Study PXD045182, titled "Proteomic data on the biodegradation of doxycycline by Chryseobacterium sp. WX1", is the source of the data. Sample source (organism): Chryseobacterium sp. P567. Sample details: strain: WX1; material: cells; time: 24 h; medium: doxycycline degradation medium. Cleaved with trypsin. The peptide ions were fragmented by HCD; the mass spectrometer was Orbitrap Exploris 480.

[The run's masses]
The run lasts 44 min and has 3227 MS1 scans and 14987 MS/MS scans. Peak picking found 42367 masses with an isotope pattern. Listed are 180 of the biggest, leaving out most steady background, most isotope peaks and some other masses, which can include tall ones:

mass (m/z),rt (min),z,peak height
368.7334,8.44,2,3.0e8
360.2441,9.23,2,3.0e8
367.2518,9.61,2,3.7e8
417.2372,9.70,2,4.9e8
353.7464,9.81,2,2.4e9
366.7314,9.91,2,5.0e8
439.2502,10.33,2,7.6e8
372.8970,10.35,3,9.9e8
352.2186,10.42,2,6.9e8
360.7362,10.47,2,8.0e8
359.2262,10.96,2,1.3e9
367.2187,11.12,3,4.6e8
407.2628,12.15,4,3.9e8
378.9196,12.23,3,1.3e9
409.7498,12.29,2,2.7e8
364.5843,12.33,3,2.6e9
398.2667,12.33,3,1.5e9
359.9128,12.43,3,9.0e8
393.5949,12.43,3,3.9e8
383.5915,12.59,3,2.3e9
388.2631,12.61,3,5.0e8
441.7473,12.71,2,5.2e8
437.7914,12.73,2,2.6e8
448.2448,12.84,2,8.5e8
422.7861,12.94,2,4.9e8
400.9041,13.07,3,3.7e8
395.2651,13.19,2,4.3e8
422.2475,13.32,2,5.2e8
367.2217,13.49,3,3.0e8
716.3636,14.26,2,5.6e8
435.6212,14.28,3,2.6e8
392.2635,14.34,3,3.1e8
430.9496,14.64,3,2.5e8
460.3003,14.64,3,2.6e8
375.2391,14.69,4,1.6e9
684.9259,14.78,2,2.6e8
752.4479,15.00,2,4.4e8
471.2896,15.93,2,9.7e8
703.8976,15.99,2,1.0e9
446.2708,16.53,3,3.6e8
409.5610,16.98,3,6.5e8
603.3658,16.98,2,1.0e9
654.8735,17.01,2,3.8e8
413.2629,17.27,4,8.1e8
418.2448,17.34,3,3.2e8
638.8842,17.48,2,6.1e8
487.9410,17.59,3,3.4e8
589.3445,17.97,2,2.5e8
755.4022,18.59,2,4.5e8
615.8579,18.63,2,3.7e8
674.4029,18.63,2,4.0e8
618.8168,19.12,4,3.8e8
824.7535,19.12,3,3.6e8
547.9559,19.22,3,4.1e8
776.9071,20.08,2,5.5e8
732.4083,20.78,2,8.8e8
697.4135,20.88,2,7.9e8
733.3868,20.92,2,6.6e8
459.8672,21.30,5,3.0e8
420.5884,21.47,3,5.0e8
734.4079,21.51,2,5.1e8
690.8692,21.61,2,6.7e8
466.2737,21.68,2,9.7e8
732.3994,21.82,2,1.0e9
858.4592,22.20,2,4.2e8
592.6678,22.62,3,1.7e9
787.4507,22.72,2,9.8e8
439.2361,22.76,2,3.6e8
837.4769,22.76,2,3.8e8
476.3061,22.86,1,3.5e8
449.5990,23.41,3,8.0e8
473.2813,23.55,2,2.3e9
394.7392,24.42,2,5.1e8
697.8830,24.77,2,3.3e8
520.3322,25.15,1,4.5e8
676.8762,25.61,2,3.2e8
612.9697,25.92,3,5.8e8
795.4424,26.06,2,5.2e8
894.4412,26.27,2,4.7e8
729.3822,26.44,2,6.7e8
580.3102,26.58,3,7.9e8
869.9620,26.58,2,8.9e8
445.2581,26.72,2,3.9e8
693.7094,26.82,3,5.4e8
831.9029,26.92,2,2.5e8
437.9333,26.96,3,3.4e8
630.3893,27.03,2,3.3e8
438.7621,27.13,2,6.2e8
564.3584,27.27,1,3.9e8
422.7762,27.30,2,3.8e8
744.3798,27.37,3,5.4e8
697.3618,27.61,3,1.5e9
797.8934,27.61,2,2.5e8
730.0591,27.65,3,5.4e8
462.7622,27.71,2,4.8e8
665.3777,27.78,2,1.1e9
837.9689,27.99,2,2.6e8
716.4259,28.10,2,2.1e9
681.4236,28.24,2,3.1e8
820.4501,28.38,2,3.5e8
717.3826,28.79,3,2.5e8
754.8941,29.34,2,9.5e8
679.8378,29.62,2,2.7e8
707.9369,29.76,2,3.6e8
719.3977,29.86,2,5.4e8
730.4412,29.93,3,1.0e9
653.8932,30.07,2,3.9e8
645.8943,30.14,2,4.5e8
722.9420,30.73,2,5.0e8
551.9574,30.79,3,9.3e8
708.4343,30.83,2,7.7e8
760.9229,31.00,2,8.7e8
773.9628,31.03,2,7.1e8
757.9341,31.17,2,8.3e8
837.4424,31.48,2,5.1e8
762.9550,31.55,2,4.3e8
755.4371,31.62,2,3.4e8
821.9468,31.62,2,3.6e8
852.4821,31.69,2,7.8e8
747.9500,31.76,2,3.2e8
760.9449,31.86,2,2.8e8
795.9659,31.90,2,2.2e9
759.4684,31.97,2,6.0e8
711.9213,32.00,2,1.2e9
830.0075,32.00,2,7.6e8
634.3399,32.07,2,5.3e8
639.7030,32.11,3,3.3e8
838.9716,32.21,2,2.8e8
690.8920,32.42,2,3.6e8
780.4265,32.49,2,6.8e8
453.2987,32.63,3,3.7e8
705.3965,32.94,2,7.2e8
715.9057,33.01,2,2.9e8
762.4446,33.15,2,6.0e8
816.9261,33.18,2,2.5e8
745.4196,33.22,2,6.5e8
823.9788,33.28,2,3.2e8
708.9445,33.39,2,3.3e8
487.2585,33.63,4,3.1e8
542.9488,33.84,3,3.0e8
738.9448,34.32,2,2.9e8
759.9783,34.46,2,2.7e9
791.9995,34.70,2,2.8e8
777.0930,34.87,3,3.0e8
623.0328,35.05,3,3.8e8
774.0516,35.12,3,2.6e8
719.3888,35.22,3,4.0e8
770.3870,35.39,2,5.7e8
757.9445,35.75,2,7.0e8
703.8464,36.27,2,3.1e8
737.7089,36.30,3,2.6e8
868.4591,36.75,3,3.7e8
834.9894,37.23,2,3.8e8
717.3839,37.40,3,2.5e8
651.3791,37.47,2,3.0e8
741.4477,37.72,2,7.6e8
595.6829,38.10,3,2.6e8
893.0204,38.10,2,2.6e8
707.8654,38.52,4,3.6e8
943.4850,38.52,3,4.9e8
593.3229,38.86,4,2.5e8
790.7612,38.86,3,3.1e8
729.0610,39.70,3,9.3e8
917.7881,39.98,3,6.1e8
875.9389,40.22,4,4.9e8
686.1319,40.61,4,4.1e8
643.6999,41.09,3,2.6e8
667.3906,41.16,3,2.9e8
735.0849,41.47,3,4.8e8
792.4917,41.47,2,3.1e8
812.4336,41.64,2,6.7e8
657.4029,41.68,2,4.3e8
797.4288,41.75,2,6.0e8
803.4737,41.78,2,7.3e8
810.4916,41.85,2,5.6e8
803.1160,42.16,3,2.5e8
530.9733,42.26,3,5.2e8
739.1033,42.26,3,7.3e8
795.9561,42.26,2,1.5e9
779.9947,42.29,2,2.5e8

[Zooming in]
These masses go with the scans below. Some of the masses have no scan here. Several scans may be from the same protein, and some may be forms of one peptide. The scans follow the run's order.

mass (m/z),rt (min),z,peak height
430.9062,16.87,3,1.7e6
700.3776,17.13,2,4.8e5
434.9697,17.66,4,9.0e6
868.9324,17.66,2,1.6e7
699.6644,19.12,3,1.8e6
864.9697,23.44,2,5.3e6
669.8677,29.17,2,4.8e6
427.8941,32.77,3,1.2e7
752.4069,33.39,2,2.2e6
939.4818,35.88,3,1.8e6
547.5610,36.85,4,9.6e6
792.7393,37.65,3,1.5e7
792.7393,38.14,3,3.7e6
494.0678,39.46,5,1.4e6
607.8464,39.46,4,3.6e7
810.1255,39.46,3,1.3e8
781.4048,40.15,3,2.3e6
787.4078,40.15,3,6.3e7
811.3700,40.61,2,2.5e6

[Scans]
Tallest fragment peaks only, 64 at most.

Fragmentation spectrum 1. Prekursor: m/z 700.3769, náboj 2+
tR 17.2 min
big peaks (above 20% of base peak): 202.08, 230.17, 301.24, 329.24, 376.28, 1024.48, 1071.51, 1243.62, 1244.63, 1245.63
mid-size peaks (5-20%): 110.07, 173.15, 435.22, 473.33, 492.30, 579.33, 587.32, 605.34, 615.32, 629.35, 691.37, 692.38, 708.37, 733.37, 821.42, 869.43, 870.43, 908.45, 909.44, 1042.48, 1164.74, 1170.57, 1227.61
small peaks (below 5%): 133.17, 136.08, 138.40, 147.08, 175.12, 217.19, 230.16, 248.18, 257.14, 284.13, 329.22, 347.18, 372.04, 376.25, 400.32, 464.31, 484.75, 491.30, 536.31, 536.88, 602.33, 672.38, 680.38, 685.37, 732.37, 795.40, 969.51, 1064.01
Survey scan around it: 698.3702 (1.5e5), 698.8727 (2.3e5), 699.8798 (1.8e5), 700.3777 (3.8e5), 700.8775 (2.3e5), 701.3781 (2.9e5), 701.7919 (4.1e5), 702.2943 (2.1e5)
Ion assignments: 136.08 = imm Y, 230.17 = tag ion, 301.24 = a1, 329.24 = b1, 376.28 = y1, 464.31 = a2, 491.30 = y2, 492.30 = b2, 579.33 = b3, 587.32 = y3-H2O, 605.34 = y3, 680.38 = a4, 691.37 = prec-H2O(2+), 692.38 = y4, 708.37 = b4, 795.40 = b5, 821.42 = y5, 908.45 = y6, 909.44 = b6, 1024.48 = b7, 1071.51 = y7
Interpretation: [TMT6plex]-VYSESNDK[TMT6plex]
Match confidence: 0.99

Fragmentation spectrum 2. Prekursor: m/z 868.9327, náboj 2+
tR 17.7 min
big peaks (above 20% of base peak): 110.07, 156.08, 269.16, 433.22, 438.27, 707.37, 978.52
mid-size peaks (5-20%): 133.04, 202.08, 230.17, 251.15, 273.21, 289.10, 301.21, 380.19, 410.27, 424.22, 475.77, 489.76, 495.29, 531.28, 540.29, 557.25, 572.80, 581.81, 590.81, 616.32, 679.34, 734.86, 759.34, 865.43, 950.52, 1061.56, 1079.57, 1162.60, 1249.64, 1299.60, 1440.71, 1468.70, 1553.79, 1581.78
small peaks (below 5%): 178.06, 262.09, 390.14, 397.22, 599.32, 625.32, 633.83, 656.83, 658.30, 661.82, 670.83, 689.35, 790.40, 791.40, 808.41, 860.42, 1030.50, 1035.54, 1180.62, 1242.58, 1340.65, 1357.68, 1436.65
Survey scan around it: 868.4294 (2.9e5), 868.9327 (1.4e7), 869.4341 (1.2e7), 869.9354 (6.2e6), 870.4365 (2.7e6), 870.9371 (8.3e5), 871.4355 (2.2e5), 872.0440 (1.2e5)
Ion assignments: 110.07 = imm H, 133.04 = imm C(cam), 156.08 = y1, 230.17 = tag ion, 251.15 = y2-H2O, 262.09 = internal TC[Carbamidomethyl], 269.16 = y2, 273.21 = a1, 289.10 = internal C[Carbamidomethyl]Q, 301.21 = b1, 380.19 = y3-NH3, 390.14 = internal TC[Carbamidomethyl]Q, 397.22 = y3, 410.27 = a2, 424.22 = b7-H2O(2+), 433.22 = b7(2+), 438.27 = b2, 489.76 = b8(2+), 495.29 = b3, 531.28 = b9-H2O(2+), 540.29 = b9(2+), 557.25 = y4, 581.81 = b10-H2O(2+), 590.81 = b10(2+), 658.30 = y5, 661.82 = b11-H2O(2+), 670.83 = b11(2+), 689.35 = b5-H2O, 707.37 = b5, 734.86 = b12(2+), 759.34 = y6, 790.40 = b6-H2O, 791.40 = b13(2+), 808.41 = b6, 860.42 = prec-NH3(2+), 865.43 = b7, 950.52 = a8, 978.52 = b8, 1030.50 = y9, 1061.56 = b9-H2O, 1079.57 = b9, 1162.60 = b10-H2O, 1180.62 = b10, 1242.58 = y11, 1299.60 = y12, 1340.65 = b11, 1436.65 = y13, 1440.71 = a12, 1468.70 = b12, 1553.79 = a13, 1581.78 = b13
Interpretation: [TMT6plex]-AHGPDTGITTC[Carbamidomethyl]QLH
Match confidence: 0.99

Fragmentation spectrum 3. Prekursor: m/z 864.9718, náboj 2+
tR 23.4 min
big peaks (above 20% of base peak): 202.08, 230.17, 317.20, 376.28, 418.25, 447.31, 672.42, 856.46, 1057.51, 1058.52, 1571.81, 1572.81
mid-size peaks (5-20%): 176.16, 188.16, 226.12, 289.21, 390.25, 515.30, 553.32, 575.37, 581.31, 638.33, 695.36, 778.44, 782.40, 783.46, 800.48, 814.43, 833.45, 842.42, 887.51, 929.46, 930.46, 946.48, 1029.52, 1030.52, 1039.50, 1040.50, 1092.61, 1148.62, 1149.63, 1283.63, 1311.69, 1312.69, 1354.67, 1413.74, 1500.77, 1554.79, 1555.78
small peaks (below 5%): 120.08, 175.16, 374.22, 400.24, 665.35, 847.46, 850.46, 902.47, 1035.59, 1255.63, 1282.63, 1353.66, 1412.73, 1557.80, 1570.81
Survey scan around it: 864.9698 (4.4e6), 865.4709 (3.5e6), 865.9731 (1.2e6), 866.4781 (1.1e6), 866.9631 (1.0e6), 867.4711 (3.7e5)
Ion assignments: 120.08 = imm F, 226.12 = internal QP, 230.17 = tag ion, 289.21 = a1, 317.20 = b1, 376.28 = y1, 390.25 = a2, 400.24 = b2-H2O, 418.25 = b2, 447.31 = y2, 553.32 = a3, 575.37 = y3, 581.31 = b3, 638.33 = b4, 672.42 = y4, 695.36 = b5, 783.46 = y5-NH3, 800.48 = y5, 814.43 = a6, 842.42 = b6, 856.46 = prec-NH3(2+), 887.51 = y6, 929.46 = b7, 930.46 = b7 isotope, 1029.52 = a8, 1039.50 = b8-H2O, 1057.51 = b8, 1058.52 = b8 isotope, 1148.62 = y9, 1282.63 = b10, 1311.69 = y10, 1353.66 = b11, 1412.73 = y11
Interpretation: [TMT6plex]-STYGGFSQPQAK[TMT6plex]
Match confidence: 0.99

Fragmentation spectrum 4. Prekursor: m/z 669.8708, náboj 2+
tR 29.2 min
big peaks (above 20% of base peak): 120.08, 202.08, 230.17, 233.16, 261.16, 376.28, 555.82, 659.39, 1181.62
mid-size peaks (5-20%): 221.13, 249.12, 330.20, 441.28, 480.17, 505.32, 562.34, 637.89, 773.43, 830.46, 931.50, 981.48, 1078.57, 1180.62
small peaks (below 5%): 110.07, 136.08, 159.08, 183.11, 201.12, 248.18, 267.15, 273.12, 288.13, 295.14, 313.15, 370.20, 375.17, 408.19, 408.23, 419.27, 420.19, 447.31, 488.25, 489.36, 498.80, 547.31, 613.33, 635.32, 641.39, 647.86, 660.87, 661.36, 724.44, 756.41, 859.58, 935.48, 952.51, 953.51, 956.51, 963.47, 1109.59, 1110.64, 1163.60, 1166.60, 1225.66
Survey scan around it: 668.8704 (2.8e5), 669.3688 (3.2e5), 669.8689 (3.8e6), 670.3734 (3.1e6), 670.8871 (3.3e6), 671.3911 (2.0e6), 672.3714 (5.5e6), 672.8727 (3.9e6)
Ion assignments: 120.08 = imm F, 159.08 = internal TG, 221.13 = internal FT-CO, 230.17 = tag ion, 233.16 = a2, 249.12 = internal FT, 261.16 = b2, 267.15 = internal FF-CO, 273.12 = internal TGN, 295.14 = internal FF, 376.28 = y1, 408.23 = b3, 420.19 = internal FTGN, 505.32 = y2, 562.34 = y3, 641.39 = y4-H2O, 659.39 = y4, 756.41 = y5-NH3, 773.43 = y5, 830.46 = y6, 931.50 = y7, 1078.57 = y8
Interpretation: LFFTGNPGEK[TMT6plex]
Match confidence: 0.90

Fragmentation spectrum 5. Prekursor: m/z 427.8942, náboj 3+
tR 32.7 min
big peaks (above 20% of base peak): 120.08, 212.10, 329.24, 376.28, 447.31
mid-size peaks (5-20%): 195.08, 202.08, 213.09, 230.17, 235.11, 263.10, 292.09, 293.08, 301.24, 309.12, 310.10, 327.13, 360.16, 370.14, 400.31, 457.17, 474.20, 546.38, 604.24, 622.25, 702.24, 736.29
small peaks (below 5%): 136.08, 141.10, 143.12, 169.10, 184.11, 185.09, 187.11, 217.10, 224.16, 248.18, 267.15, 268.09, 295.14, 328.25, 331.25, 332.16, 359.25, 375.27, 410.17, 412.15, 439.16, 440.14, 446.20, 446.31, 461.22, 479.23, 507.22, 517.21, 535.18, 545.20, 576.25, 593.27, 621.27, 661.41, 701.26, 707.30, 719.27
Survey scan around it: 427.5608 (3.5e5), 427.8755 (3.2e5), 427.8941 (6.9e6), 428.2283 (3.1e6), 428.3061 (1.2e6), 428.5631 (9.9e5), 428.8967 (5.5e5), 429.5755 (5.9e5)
Ion assignments: 120.08 = imm F, 184.11 = a2, 185.09 = internal PD-CO, 195.08 = b2-NH3, 212.10 = b2, 213.09 = internal PD, 224.16 = y2(2+), 230.17 = tag ion, 235.11 = internal DF-CO, 263.10 = internal DF, 267.15 = internal FF-CO, 295.14 = internal FF, 309.12 = b3-H2O, 310.10 = b3-NH3, 327.13 = b3, 359.25 = y1-NH3, 360.16 = internal PDF, 376.28 = y1, 410.17 = internal DFF, 446.20 = a4, 447.31 = y2, 457.17 = b4-NH3, 474.20 = b4, 507.22 = internal PDFF, 546.38 = y3, 593.27 = a5, 604.24 = b5-NH3, 621.27 = b5, 622.25 = internal PDFFD, 661.41 = y4, 719.27 = b6-NH3, 736.29 = b6
Interpretation: NPDFFDVAK[TMT6plex]
Match confidence: 0.99

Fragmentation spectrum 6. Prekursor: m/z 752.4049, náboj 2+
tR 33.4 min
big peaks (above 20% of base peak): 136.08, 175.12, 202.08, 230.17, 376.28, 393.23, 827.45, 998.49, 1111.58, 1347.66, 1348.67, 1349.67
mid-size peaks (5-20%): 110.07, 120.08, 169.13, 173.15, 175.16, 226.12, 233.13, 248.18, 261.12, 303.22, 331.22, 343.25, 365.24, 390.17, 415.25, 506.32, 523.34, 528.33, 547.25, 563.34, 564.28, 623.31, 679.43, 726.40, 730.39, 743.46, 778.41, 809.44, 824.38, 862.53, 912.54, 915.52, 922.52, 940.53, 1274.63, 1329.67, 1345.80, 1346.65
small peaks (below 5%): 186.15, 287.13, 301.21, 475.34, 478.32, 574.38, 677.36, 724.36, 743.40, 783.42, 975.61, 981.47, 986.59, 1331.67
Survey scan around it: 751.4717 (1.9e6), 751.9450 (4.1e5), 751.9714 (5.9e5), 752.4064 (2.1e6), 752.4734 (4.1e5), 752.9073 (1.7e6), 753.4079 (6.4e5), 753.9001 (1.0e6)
Ion assignments: 136.08 = imm Y, 175.12 = y1, 230.17 = tag ion, 287.13 = y2-NH3, 365.24 = a1, 390.17 = internal PYE, 393.23 = b1, 478.32 = a2, 506.32 = b2, 547.25 = y4-NH3, 563.34 = b3, 564.28 = y4, 677.36 = y5, 726.40 = b4, 743.40 = prec-H2O(2+), 778.41 = y6, 809.44 = b5-H2O, 827.45 = b5, 912.54 = a6, 922.52 = b6-H2O, 940.53 = b6, 981.47 = y8-NH3, 998.49 = y8, 1111.58 = y9
Interpretation: [TMT6plex]-YLGYTIPYER
Match confidence: 0.99

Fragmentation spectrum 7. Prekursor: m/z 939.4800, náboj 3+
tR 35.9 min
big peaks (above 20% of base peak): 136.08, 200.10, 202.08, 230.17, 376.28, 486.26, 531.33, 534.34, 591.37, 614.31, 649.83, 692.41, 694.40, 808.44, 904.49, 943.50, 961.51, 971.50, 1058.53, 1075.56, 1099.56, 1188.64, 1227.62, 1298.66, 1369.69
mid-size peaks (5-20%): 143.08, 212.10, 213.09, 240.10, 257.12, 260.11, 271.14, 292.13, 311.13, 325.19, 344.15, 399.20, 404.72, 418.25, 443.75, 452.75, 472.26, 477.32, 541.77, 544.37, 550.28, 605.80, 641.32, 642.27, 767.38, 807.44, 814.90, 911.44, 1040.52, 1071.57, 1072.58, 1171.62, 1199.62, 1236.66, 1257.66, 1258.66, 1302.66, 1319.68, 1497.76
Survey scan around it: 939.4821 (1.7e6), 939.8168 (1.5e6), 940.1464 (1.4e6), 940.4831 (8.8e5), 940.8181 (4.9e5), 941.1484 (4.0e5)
Ion assignments: 136.08 = imm Y, 143.08 = internal AA, 200.10 = internal QA, 213.09 = internal PD, 230.17 = tag ion, 257.12 = internal QQ, 260.11 = internal QM, 271.14 = internal QAA, 292.13 = internal YQ, 376.28 = y1, 399.20 = internal QQAA, 418.25 = b2, 443.75 = y7-H2O(2+), 452.75 = y7(2+), 472.26 = y8-H2O(2+), 477.32 = y2, 531.33 = b3, 534.34 = y3, 591.37 = y4, 692.41 = y5, 694.40 = b4, 807.44 = y6, 808.44 = b5, 904.49 = y7, 943.50 = y8-H2O, 961.51 = y8, 971.50 = b6, 1058.53 = y9-NH3, 1071.57 = a7, 1075.56 = y9, 1099.56 = b7, 1171.62 = y10-NH3, 1188.64 = y10, 1199.62 = a8, 1227.62 = b8, 1298.66 = b9, 1302.66 = y11-NH3, 1319.68 = y11, 1369.69 = b10, 1497.76 = b11
Interpretation: [TMT6plex]-TSLYNYQQAAQMLNGPDTGGTK[TMT6plex]
Match confidence: 0.99

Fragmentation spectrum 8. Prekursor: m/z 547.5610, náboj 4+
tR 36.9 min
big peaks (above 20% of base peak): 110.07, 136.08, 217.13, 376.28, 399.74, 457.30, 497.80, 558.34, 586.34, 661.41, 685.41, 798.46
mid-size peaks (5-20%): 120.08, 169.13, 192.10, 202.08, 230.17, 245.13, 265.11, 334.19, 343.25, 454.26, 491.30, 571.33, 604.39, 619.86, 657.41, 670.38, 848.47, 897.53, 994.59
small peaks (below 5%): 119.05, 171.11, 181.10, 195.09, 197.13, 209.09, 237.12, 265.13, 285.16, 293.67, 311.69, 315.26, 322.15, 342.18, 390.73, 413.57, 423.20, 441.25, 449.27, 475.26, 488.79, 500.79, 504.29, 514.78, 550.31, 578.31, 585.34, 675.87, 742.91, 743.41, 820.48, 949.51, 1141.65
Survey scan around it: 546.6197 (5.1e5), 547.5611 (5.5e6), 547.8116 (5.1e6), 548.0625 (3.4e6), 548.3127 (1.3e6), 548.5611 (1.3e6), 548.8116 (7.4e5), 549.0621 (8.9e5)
Ion assignments: 110.07 = imm H, 120.08 = imm F, 136.08 = imm Y, 169.13 = internal PV-CO, 171.11 = internal GL, 195.09 = internal HG, 197.13 = internal PV, 217.13 = internal PF-CO, 230.17 = tag ion, 245.13 = internal PF, 315.26 = a1, 334.19 = internal PVH, 342.18 = internal PFP, 343.25 = b1, 376.28 = y1, 390.73 = y5-H2O(2+), 399.74 = y5(2+), 413.57 = y9(3+), 423.20 = internal HGLD, 441.25 = internal PFPV, 449.27 = y6(2+), 457.30 = b2, 488.79 = y7-H2O(2+), 491.30 = y2, 497.80 = y7(2+), 504.29 = internal PVHGL, 558.34 = a3, 571.33 = y8(2+), 578.31 = internal PFPVH, 586.34 = b3, 604.39 = y3, 619.86 = y9(2+), 657.41 = a4, 661.41 = y4, 670.38 = y10(2+), 685.41 = b4, 742.91 = y11-H2O(2+), 743.41 = y11-H2O(2+) isotope, 798.46 = y5, 820.48 = a5, 848.47 = b5, 897.53 = y6, 949.51 = b6, 994.59 = y7, 1141.65 = y8
Interpretation: [TMT6plex]-INEVYTPFPVHGLDK[TMT6plex]
Match confidence: 0.99

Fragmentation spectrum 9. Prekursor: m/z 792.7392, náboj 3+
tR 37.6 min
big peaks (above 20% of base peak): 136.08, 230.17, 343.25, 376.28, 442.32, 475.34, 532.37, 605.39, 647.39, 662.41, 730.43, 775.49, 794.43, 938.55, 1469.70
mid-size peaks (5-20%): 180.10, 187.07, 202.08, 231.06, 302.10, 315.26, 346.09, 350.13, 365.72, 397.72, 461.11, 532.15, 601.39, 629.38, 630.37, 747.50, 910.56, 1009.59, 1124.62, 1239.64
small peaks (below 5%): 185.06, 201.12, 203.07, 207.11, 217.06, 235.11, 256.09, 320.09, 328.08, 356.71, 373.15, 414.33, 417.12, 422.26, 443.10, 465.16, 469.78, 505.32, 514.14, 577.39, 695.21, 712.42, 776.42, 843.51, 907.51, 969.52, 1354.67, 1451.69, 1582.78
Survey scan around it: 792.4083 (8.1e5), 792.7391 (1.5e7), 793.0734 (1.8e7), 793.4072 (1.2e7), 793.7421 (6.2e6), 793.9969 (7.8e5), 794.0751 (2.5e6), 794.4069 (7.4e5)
Ion assignments: 136.08 = imm Y, 187.07 = internal AD, 203.07 = internal DD-CO, 207.11 = internal YA-CO, 230.17 = tag ion, 231.06 = internal DD, 235.11 = internal YA, 302.10 = internal ADD, 315.26 = a1, 320.09 = internal M[Oxidation]N[Deamidated]G, 343.25 = b1, 346.09 = internal DDD, 350.13 = internal YAD, 365.72 = y5-CH4SO(2+), 376.28 = y1, 397.72 = y5(2+), 414.33 = a2, 417.12 = internal ADDD, 442.32 = b2, 461.11 = internal DDDD, 465.16 = internal YADD, 475.34 = y2, 532.37 = y3, 577.39 = a3, 605.39 = b3, 629.38 = y4-H2O, 630.37 = y4-NH3, 647.39 = y4, 662.41 = b4, 730.43 = y5-CH4SO, 747.50 = a5, 775.49 = b5, 794.43 = y5, 843.51 = y6-CH4SO, 907.51 = y6, 910.56 = a6, 938.55 = b6, 1009.59 = b7, 1124.62 = b8, 1239.64 = b9, 1354.67 = b10, 1451.69 = b11-H2O, 1469.70 = b11, 1582.78 = b12
Interpretation: [TMT6plex]-IVYGLYADDDDLM[Oxidation]N[Deamidated]GVK[TMT6plex]
Match confidence: 0.99

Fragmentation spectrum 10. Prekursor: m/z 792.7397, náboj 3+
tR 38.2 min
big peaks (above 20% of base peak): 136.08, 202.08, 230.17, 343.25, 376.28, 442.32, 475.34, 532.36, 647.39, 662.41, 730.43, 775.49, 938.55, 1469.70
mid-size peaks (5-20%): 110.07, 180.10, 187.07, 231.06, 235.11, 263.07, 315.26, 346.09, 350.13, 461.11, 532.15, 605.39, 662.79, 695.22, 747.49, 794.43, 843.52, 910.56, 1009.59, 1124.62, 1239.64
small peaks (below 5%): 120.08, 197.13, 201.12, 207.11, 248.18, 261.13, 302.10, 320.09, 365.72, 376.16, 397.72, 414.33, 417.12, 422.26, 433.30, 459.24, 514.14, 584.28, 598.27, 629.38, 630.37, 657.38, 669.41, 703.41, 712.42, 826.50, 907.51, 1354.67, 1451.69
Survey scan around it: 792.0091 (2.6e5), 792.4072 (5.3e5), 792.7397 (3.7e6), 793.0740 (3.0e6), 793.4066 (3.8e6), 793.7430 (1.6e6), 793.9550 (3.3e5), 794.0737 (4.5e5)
The same precursor as scan 9. Shared peaks include scan 9's b11, y1, y2, y3, y4, y5, y5(2+) and y6.
Ion assignments: 136.08 = imm Y, 187.07 = internal AD, 207.11 = internal YA-CO, 230.17 = tag ion, 231.06 = internal DD, 235.11 = internal YA, 261.13 = internal LM[Oxidation], 263.07 = internal M[Oxidation]N[Deamidated], 302.10 = internal ADD, 315.26 = a1, 320.09 = internal M[Oxidation]N[Deamidated]G, 343.25 = b1, 346.09 = internal DDD, 350.13 = internal YAD, 365.72 = y5-CH4SO(2+), 376.16 = internal DLM[Oxidation], 376.28 = y1, 397.72 = y5(2+), 414.33 = a2, 417.12 = internal ADDD, 442.32 = b2, 461.11 = internal DDDD, 475.34 = y2, 532.36 = y3, 605.39 = b3, 629.38 = y4-H2O, 630.37 = y4-NH3, 647.39 = y4, 662.41 = b4, 730.43 = y5-CH4SO, 747.49 = a5, 775.49 = b5, 794.43 = y5, 843.52 = y6-CH4SO, 907.51 = y6, 910.56 = a6, 938.55 = b6, 1009.59 = b7, 1124.62 = b8, 1239.64 = b9, 1354.67 = b10, 1451.69 = b11-H2O, 1469.70 = b11
Interpretation: [TMT6plex]-IVYGLYADDDDLM[Oxidation]N[Deamidated]GVK[TMT6plex]
Match confidence: 0.99

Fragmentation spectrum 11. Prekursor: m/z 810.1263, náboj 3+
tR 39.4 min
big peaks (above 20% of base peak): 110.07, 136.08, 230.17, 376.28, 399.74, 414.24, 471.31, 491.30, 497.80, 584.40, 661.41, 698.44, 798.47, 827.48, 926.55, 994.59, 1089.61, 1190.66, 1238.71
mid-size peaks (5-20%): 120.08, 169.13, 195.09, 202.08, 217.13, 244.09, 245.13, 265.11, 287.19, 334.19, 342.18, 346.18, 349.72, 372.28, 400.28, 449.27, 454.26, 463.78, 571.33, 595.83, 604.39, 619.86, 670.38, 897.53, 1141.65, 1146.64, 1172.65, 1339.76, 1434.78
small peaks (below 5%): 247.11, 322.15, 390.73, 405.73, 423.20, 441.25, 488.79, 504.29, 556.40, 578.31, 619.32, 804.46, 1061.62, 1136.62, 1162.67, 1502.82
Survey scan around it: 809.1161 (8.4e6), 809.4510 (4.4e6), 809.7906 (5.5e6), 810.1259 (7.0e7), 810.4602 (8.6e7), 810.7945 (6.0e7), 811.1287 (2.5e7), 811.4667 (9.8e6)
Compared with scan 8, this peptide measures about 241.14 Da heavier. The peaks in common include scan 8's y6, y6(2+), y7, y7(2+), y8, y8(2+), y9(2+) and y10(2+). Moved by the same mass: scan 8's b1 to 584.40 (b4 here), b2 to 698.44 (b5 here), b3 to 827.48 (b6 here), b4 to 926.55 (b7 here), b5 to 1089.61 (b8 here).
Ion assignments: 110.07 = imm H, 120.08 = imm F, 136.08 = imm Y, 195.09 = internal HG, 217.13 = internal PF-CO, 230.17 = tag ion, 244.09 = internal NE, 245.13 = internal PF, 287.19 = b1, 334.19 = internal PVH, 342.18 = internal PFP, 346.18 = internal TPF, 372.28 = a2, 376.28 = y1, 390.73 = y5-H2O(2+), 399.74 = y5(2+), 400.28 = b2, 423.20 = internal HGLD, 441.25 = internal PFPV, 449.27 = y6(2+), 471.31 = b3, 488.79 = y7-H2O(2+), 491.30 = y2, 497.80 = y7(2+), 504.29 = internal PVHGL, 556.40 = a4, 571.33 = y8(2+), 578.31 = internal PFPVH, 584.40 = b4, 604.39 = y3, 619.32 = internal PVHGLD, 619.86 = y9(2+), 661.41 = y4, 670.38 = y10(2+), 698.44 = b5, 798.47 = y5, 804.46 = prec-NH3(3+), 827.48 = b6, 897.53 = y6, 926.55 = b7, 994.59 = y7, 1061.62 = a8, 1089.61 = b8, 1141.65 = y8, 1162.67 = a9, 1172.65 = b9-H2O, 1190.66 = b9, 1238.71 = y9, 1339.76 = y10, 1434.78 = b11, 1502.82 = y11
Interpretation: [TMT6plex]-GIAINEVYTPFPVHGLDK[TMT6plex]
Match confidence: 0.99

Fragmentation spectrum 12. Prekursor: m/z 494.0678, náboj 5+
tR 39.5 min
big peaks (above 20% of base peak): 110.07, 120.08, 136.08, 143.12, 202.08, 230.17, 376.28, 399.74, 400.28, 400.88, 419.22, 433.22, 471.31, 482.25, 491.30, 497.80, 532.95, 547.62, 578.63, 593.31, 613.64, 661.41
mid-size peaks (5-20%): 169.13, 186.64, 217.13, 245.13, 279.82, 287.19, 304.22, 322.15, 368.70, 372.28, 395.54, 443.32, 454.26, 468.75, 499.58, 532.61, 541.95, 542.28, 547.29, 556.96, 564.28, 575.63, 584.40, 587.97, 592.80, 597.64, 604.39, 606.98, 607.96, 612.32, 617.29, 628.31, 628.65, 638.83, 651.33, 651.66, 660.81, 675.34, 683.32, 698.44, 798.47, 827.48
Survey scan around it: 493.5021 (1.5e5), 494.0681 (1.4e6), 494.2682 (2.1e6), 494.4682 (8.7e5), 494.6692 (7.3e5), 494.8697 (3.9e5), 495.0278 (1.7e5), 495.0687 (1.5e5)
Ion assignments: no assignments
Interpretation: none found

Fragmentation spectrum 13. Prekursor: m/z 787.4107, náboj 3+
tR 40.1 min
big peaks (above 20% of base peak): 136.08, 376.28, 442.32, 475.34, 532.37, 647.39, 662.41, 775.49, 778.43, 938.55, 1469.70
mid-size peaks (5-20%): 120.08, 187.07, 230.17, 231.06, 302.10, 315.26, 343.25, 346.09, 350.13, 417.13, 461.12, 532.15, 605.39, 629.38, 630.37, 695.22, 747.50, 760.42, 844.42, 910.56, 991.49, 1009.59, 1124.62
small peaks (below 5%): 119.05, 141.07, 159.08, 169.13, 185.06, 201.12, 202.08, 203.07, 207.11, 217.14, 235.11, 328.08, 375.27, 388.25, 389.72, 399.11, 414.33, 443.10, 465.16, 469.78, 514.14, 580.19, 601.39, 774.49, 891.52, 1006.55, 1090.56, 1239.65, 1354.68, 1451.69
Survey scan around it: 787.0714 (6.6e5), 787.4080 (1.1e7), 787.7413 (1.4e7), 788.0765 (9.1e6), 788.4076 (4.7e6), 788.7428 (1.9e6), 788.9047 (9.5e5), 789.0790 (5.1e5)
Against scan 9, this peptide measures about 15.99 Da lighter. The peaks in common include scan 9's b8, b9, b10, b11, y1, y2, y3 and y4. Moved by the same mass, divided by the ion's charge: that scan's y5 to 778.43, y5(2+) to 389.72, y6 to 891.52.
Ion assignments: 136.08 = imm Y, 159.08 = internal AD-CO, 187.07 = internal AD, 203.07 = internal DD-CO, 207.11 = internal YA-CO, 230.17 = tag ion, 231.06 = internal DD, 235.11 = internal YA, 302.10 = internal ADD, 315.26 = a1, 343.25 = b1, 346.09 = internal DDD, 350.13 = internal YAD, 376.28 = y1, 389.72 = y5(2+), 414.33 = a2, 417.13 = internal ADDD, 442.32 = b2, 461.12 = internal DDDD, 465.16 = internal YADD, 475.34 = y2, 532.37 = y3, 605.39 = b3, 629.38 = y4-H2O, 630.37 = y4-NH3, 647.39 = y4, 662.41 = b4, 747.50 = a5, 775.49 = b5, 778.43 = y5, 891.52 = y6, 910.56 = a6, 938.55 = b6, 1006.55 = y7, 1009.59 = b7, 1124.62 = b8, 1239.65 = b9, 1354.68 = b10, 1451.69 = b11-H2O, 1469.70 = b11
Interpretation: [TMT6plex]-IVYGLYADDDDLMN[Deamidated]GVK[TMT6plex]
Match confidence: 0.99

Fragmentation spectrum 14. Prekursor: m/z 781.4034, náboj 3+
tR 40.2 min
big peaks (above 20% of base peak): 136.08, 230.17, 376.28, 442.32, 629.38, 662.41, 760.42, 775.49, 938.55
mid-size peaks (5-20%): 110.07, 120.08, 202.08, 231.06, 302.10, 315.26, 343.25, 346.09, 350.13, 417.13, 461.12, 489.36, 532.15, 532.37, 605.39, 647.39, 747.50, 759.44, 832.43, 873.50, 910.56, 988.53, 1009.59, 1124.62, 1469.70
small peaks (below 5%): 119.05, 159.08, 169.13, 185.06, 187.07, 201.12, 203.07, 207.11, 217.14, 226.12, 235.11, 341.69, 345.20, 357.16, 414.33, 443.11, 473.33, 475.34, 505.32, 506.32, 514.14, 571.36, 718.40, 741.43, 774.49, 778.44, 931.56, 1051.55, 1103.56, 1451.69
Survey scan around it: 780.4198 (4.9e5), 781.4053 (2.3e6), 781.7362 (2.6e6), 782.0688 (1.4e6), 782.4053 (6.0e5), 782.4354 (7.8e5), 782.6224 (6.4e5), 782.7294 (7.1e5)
Relative to scan 13, the neutral mass is about 18.02 Da lighter. Recurring here: that scan's b5, b6, b7, b8, b11, y1, y2 and y3. Shifted by that mass: scan 13's y4 to 629.38, y5 to 760.42, y6 to 873.50, y7 to 988.53.
Ion assignments: 136.08 = imm Y, 159.08 = internal AD-CO, 187.07 = internal AD, 203.07 = internal DD-CO, 207.11 = internal YA-CO, 230.17 = tag ion, 231.06 = internal DD, 235.11 = internal YA, 302.10 = internal ADD, 315.26 = a1, 343.25 = b1, 346.09 = internal DDD, 350.13 = internal YAD, 376.28 = y1, 414.33 = a2, 417.13 = internal ADDD, 442.32 = b2, 461.12 = internal DDDD, 475.34 = y2, 532.37 = y3, 605.39 = b3, 629.38 = y4, 662.41 = b4, 747.50 = a5, 760.42 = y5, 775.49 = b5, 873.50 = y6, 910.56 = a6, 938.55 = b6, 988.53 = y7, 1009.59 = b7, 1103.56 = y8, 1124.62 = b8, 1451.69 = b11-H2O, 1469.70 = b11
Interpretation: [TMT6plex]-IVYGLYADDDDLMN[Ammonia-loss]GVK[TMT6plex]
Match confidence: 0.75

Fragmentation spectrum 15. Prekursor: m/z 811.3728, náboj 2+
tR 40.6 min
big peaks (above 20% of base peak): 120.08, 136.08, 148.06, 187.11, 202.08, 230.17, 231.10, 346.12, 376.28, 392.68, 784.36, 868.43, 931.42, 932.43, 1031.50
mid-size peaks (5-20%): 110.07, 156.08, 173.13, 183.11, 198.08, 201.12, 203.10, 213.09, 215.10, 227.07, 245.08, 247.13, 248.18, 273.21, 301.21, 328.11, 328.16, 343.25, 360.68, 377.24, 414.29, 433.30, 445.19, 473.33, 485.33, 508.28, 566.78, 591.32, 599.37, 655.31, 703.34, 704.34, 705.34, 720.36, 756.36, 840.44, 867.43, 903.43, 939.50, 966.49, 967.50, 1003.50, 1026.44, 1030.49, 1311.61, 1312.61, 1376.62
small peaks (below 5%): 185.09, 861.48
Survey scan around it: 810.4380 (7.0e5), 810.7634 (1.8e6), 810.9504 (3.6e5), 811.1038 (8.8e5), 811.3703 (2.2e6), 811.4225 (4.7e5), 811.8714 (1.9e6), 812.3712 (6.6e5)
Ion assignments: 120.08 = imm F, 148.06 = y1, 230.17 = tag ion, 247.13 = y2, 328.11 = internal TED-H2O, 346.12 = internal TED, 377.24 = b1, 445.19 = internal VTED, 508.28 = b2, 591.32 = b3-CH4SO, 655.31 = b3, 720.36 = b4-CH4SO, 756.36 = a4, 784.36 = b4, 867.43 = b5-CH4SO, 903.43 = a5, 931.42 = b5, 966.49 = b6-CH4SO, 1030.49 = b6, 1311.61 = b9-CH4SO
Interpretation: [TMT6plex]-FMM[Oxidation]EFVTEDVE
Match confidence: 0.98

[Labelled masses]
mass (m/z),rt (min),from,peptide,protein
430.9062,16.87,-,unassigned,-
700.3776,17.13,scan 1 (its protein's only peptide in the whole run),[TMT6plex]-VYSESNDK[TMT6plex],ligD (rests on one peptide)
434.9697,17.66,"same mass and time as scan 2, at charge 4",[TMT6plex]-AHGPDTGITTC[Carbamidomethyl]QLH,Succinate dehydrogenase/fumarate reductase iron-sulfur subunit (A0A2P1DW22)
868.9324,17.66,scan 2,[TMT6plex]-AHGPDTGITTC[Carbamidomethyl]QLH,Succinate dehydrogenase/fumarate reductase iron-sulfur subunit (A0A2P1DW22)
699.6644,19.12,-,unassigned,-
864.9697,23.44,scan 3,[TMT6plex]-STYGGFSQPQAK[TMT6plex],SusD/RagB family nutrient-binding outer membrane lipoprotein (A0A411DRG6)
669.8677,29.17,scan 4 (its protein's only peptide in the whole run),LFFTGNPGEK[TMT6plex],DUF916 domain-containing protein (A0A411DTW3) (rests on one peptide)
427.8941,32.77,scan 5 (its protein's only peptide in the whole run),NPDFFDVAK[TMT6plex],YceI family protein (A0A411DHL6) (rests on one peptide)
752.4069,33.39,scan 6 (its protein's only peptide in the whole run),[TMT6plex]-YLGYTIPYER,Glycerol acyltransferase (A0A411DJ14) (rests on one peptide)
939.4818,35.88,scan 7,[TMT6plex]-TSLYNYQQAAQMLNGPDTGGTK[TMT6plex],SusD/RagB family nutrient-binding outer membrane lipoprotein (A0A411DRG6)
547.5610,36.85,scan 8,[TMT6plex]-INEVYTPFPVHGLDK[TMT6plex],DUF3341 domain-containing protein (A0A1Z3W6S6)
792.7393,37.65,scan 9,[TMT6plex]-IVYGLYADDDDLM[Oxidation]N[Deamidated]GVK[TMT6plex],DUF3341 domain-containing protein (A0A1Z3W6S6)
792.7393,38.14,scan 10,[TMT6plex]-IVYGLYADDDDLM[Oxidation]N[Deamidated]GVK[TMT6plex],DUF3341 domain-containing protein (A0A1Z3W6S6)
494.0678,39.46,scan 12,unassigned,-
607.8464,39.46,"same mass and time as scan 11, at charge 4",[TMT6plex]-GIAINEVYTPFPVHGLDK[TMT6plex],DUF3341 domain-containing protein (A0A1Z3W6S6)
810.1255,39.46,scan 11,[TMT6plex]-GIAINEVYTPFPVHGLDK[TMT6plex],DUF3341 domain-containing protein (A0A1Z3W6S6)
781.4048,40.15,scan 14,[TMT6plex]-IVYGLYADDDDLMN[Ammonia-loss]GVK[TMT6plex] (uncertain),"DUF3341 domain-containing protein (A0A1Z3W6S6), if the peptide is right"
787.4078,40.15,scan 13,[TMT6plex]-IVYGLYADDDDLMN[Deamidated]GVK[TMT6plex],DUF3341 domain-containing protein (A0A1Z3W6S6)
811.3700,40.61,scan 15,[TMT6plex]-FMM[Oxidation]EFVTEDVE,DUF3341 domain-containing protein (A0A1Z3W6S6)

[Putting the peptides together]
- Scans 3 and 7: 2 peptides of SusD/RagB family nutrient-binding outer membrane lipoprotein (EU348_17840, A0A411DRG6, Chryseobacterium indologenes). These scans cover residues 335-346 and 514-535 of its 541 residues.
- Scans 8, 9, 10, 11, 13 and 15: 4 peptides of DUF3341 domain-containing protein (EG352_15720, A0A1Z3W6S6, Chryseobacterium indologenes). These scans cover residues 6-22, 28-45 and 144-154 of its 173 residues. Scan 14 may belong here too.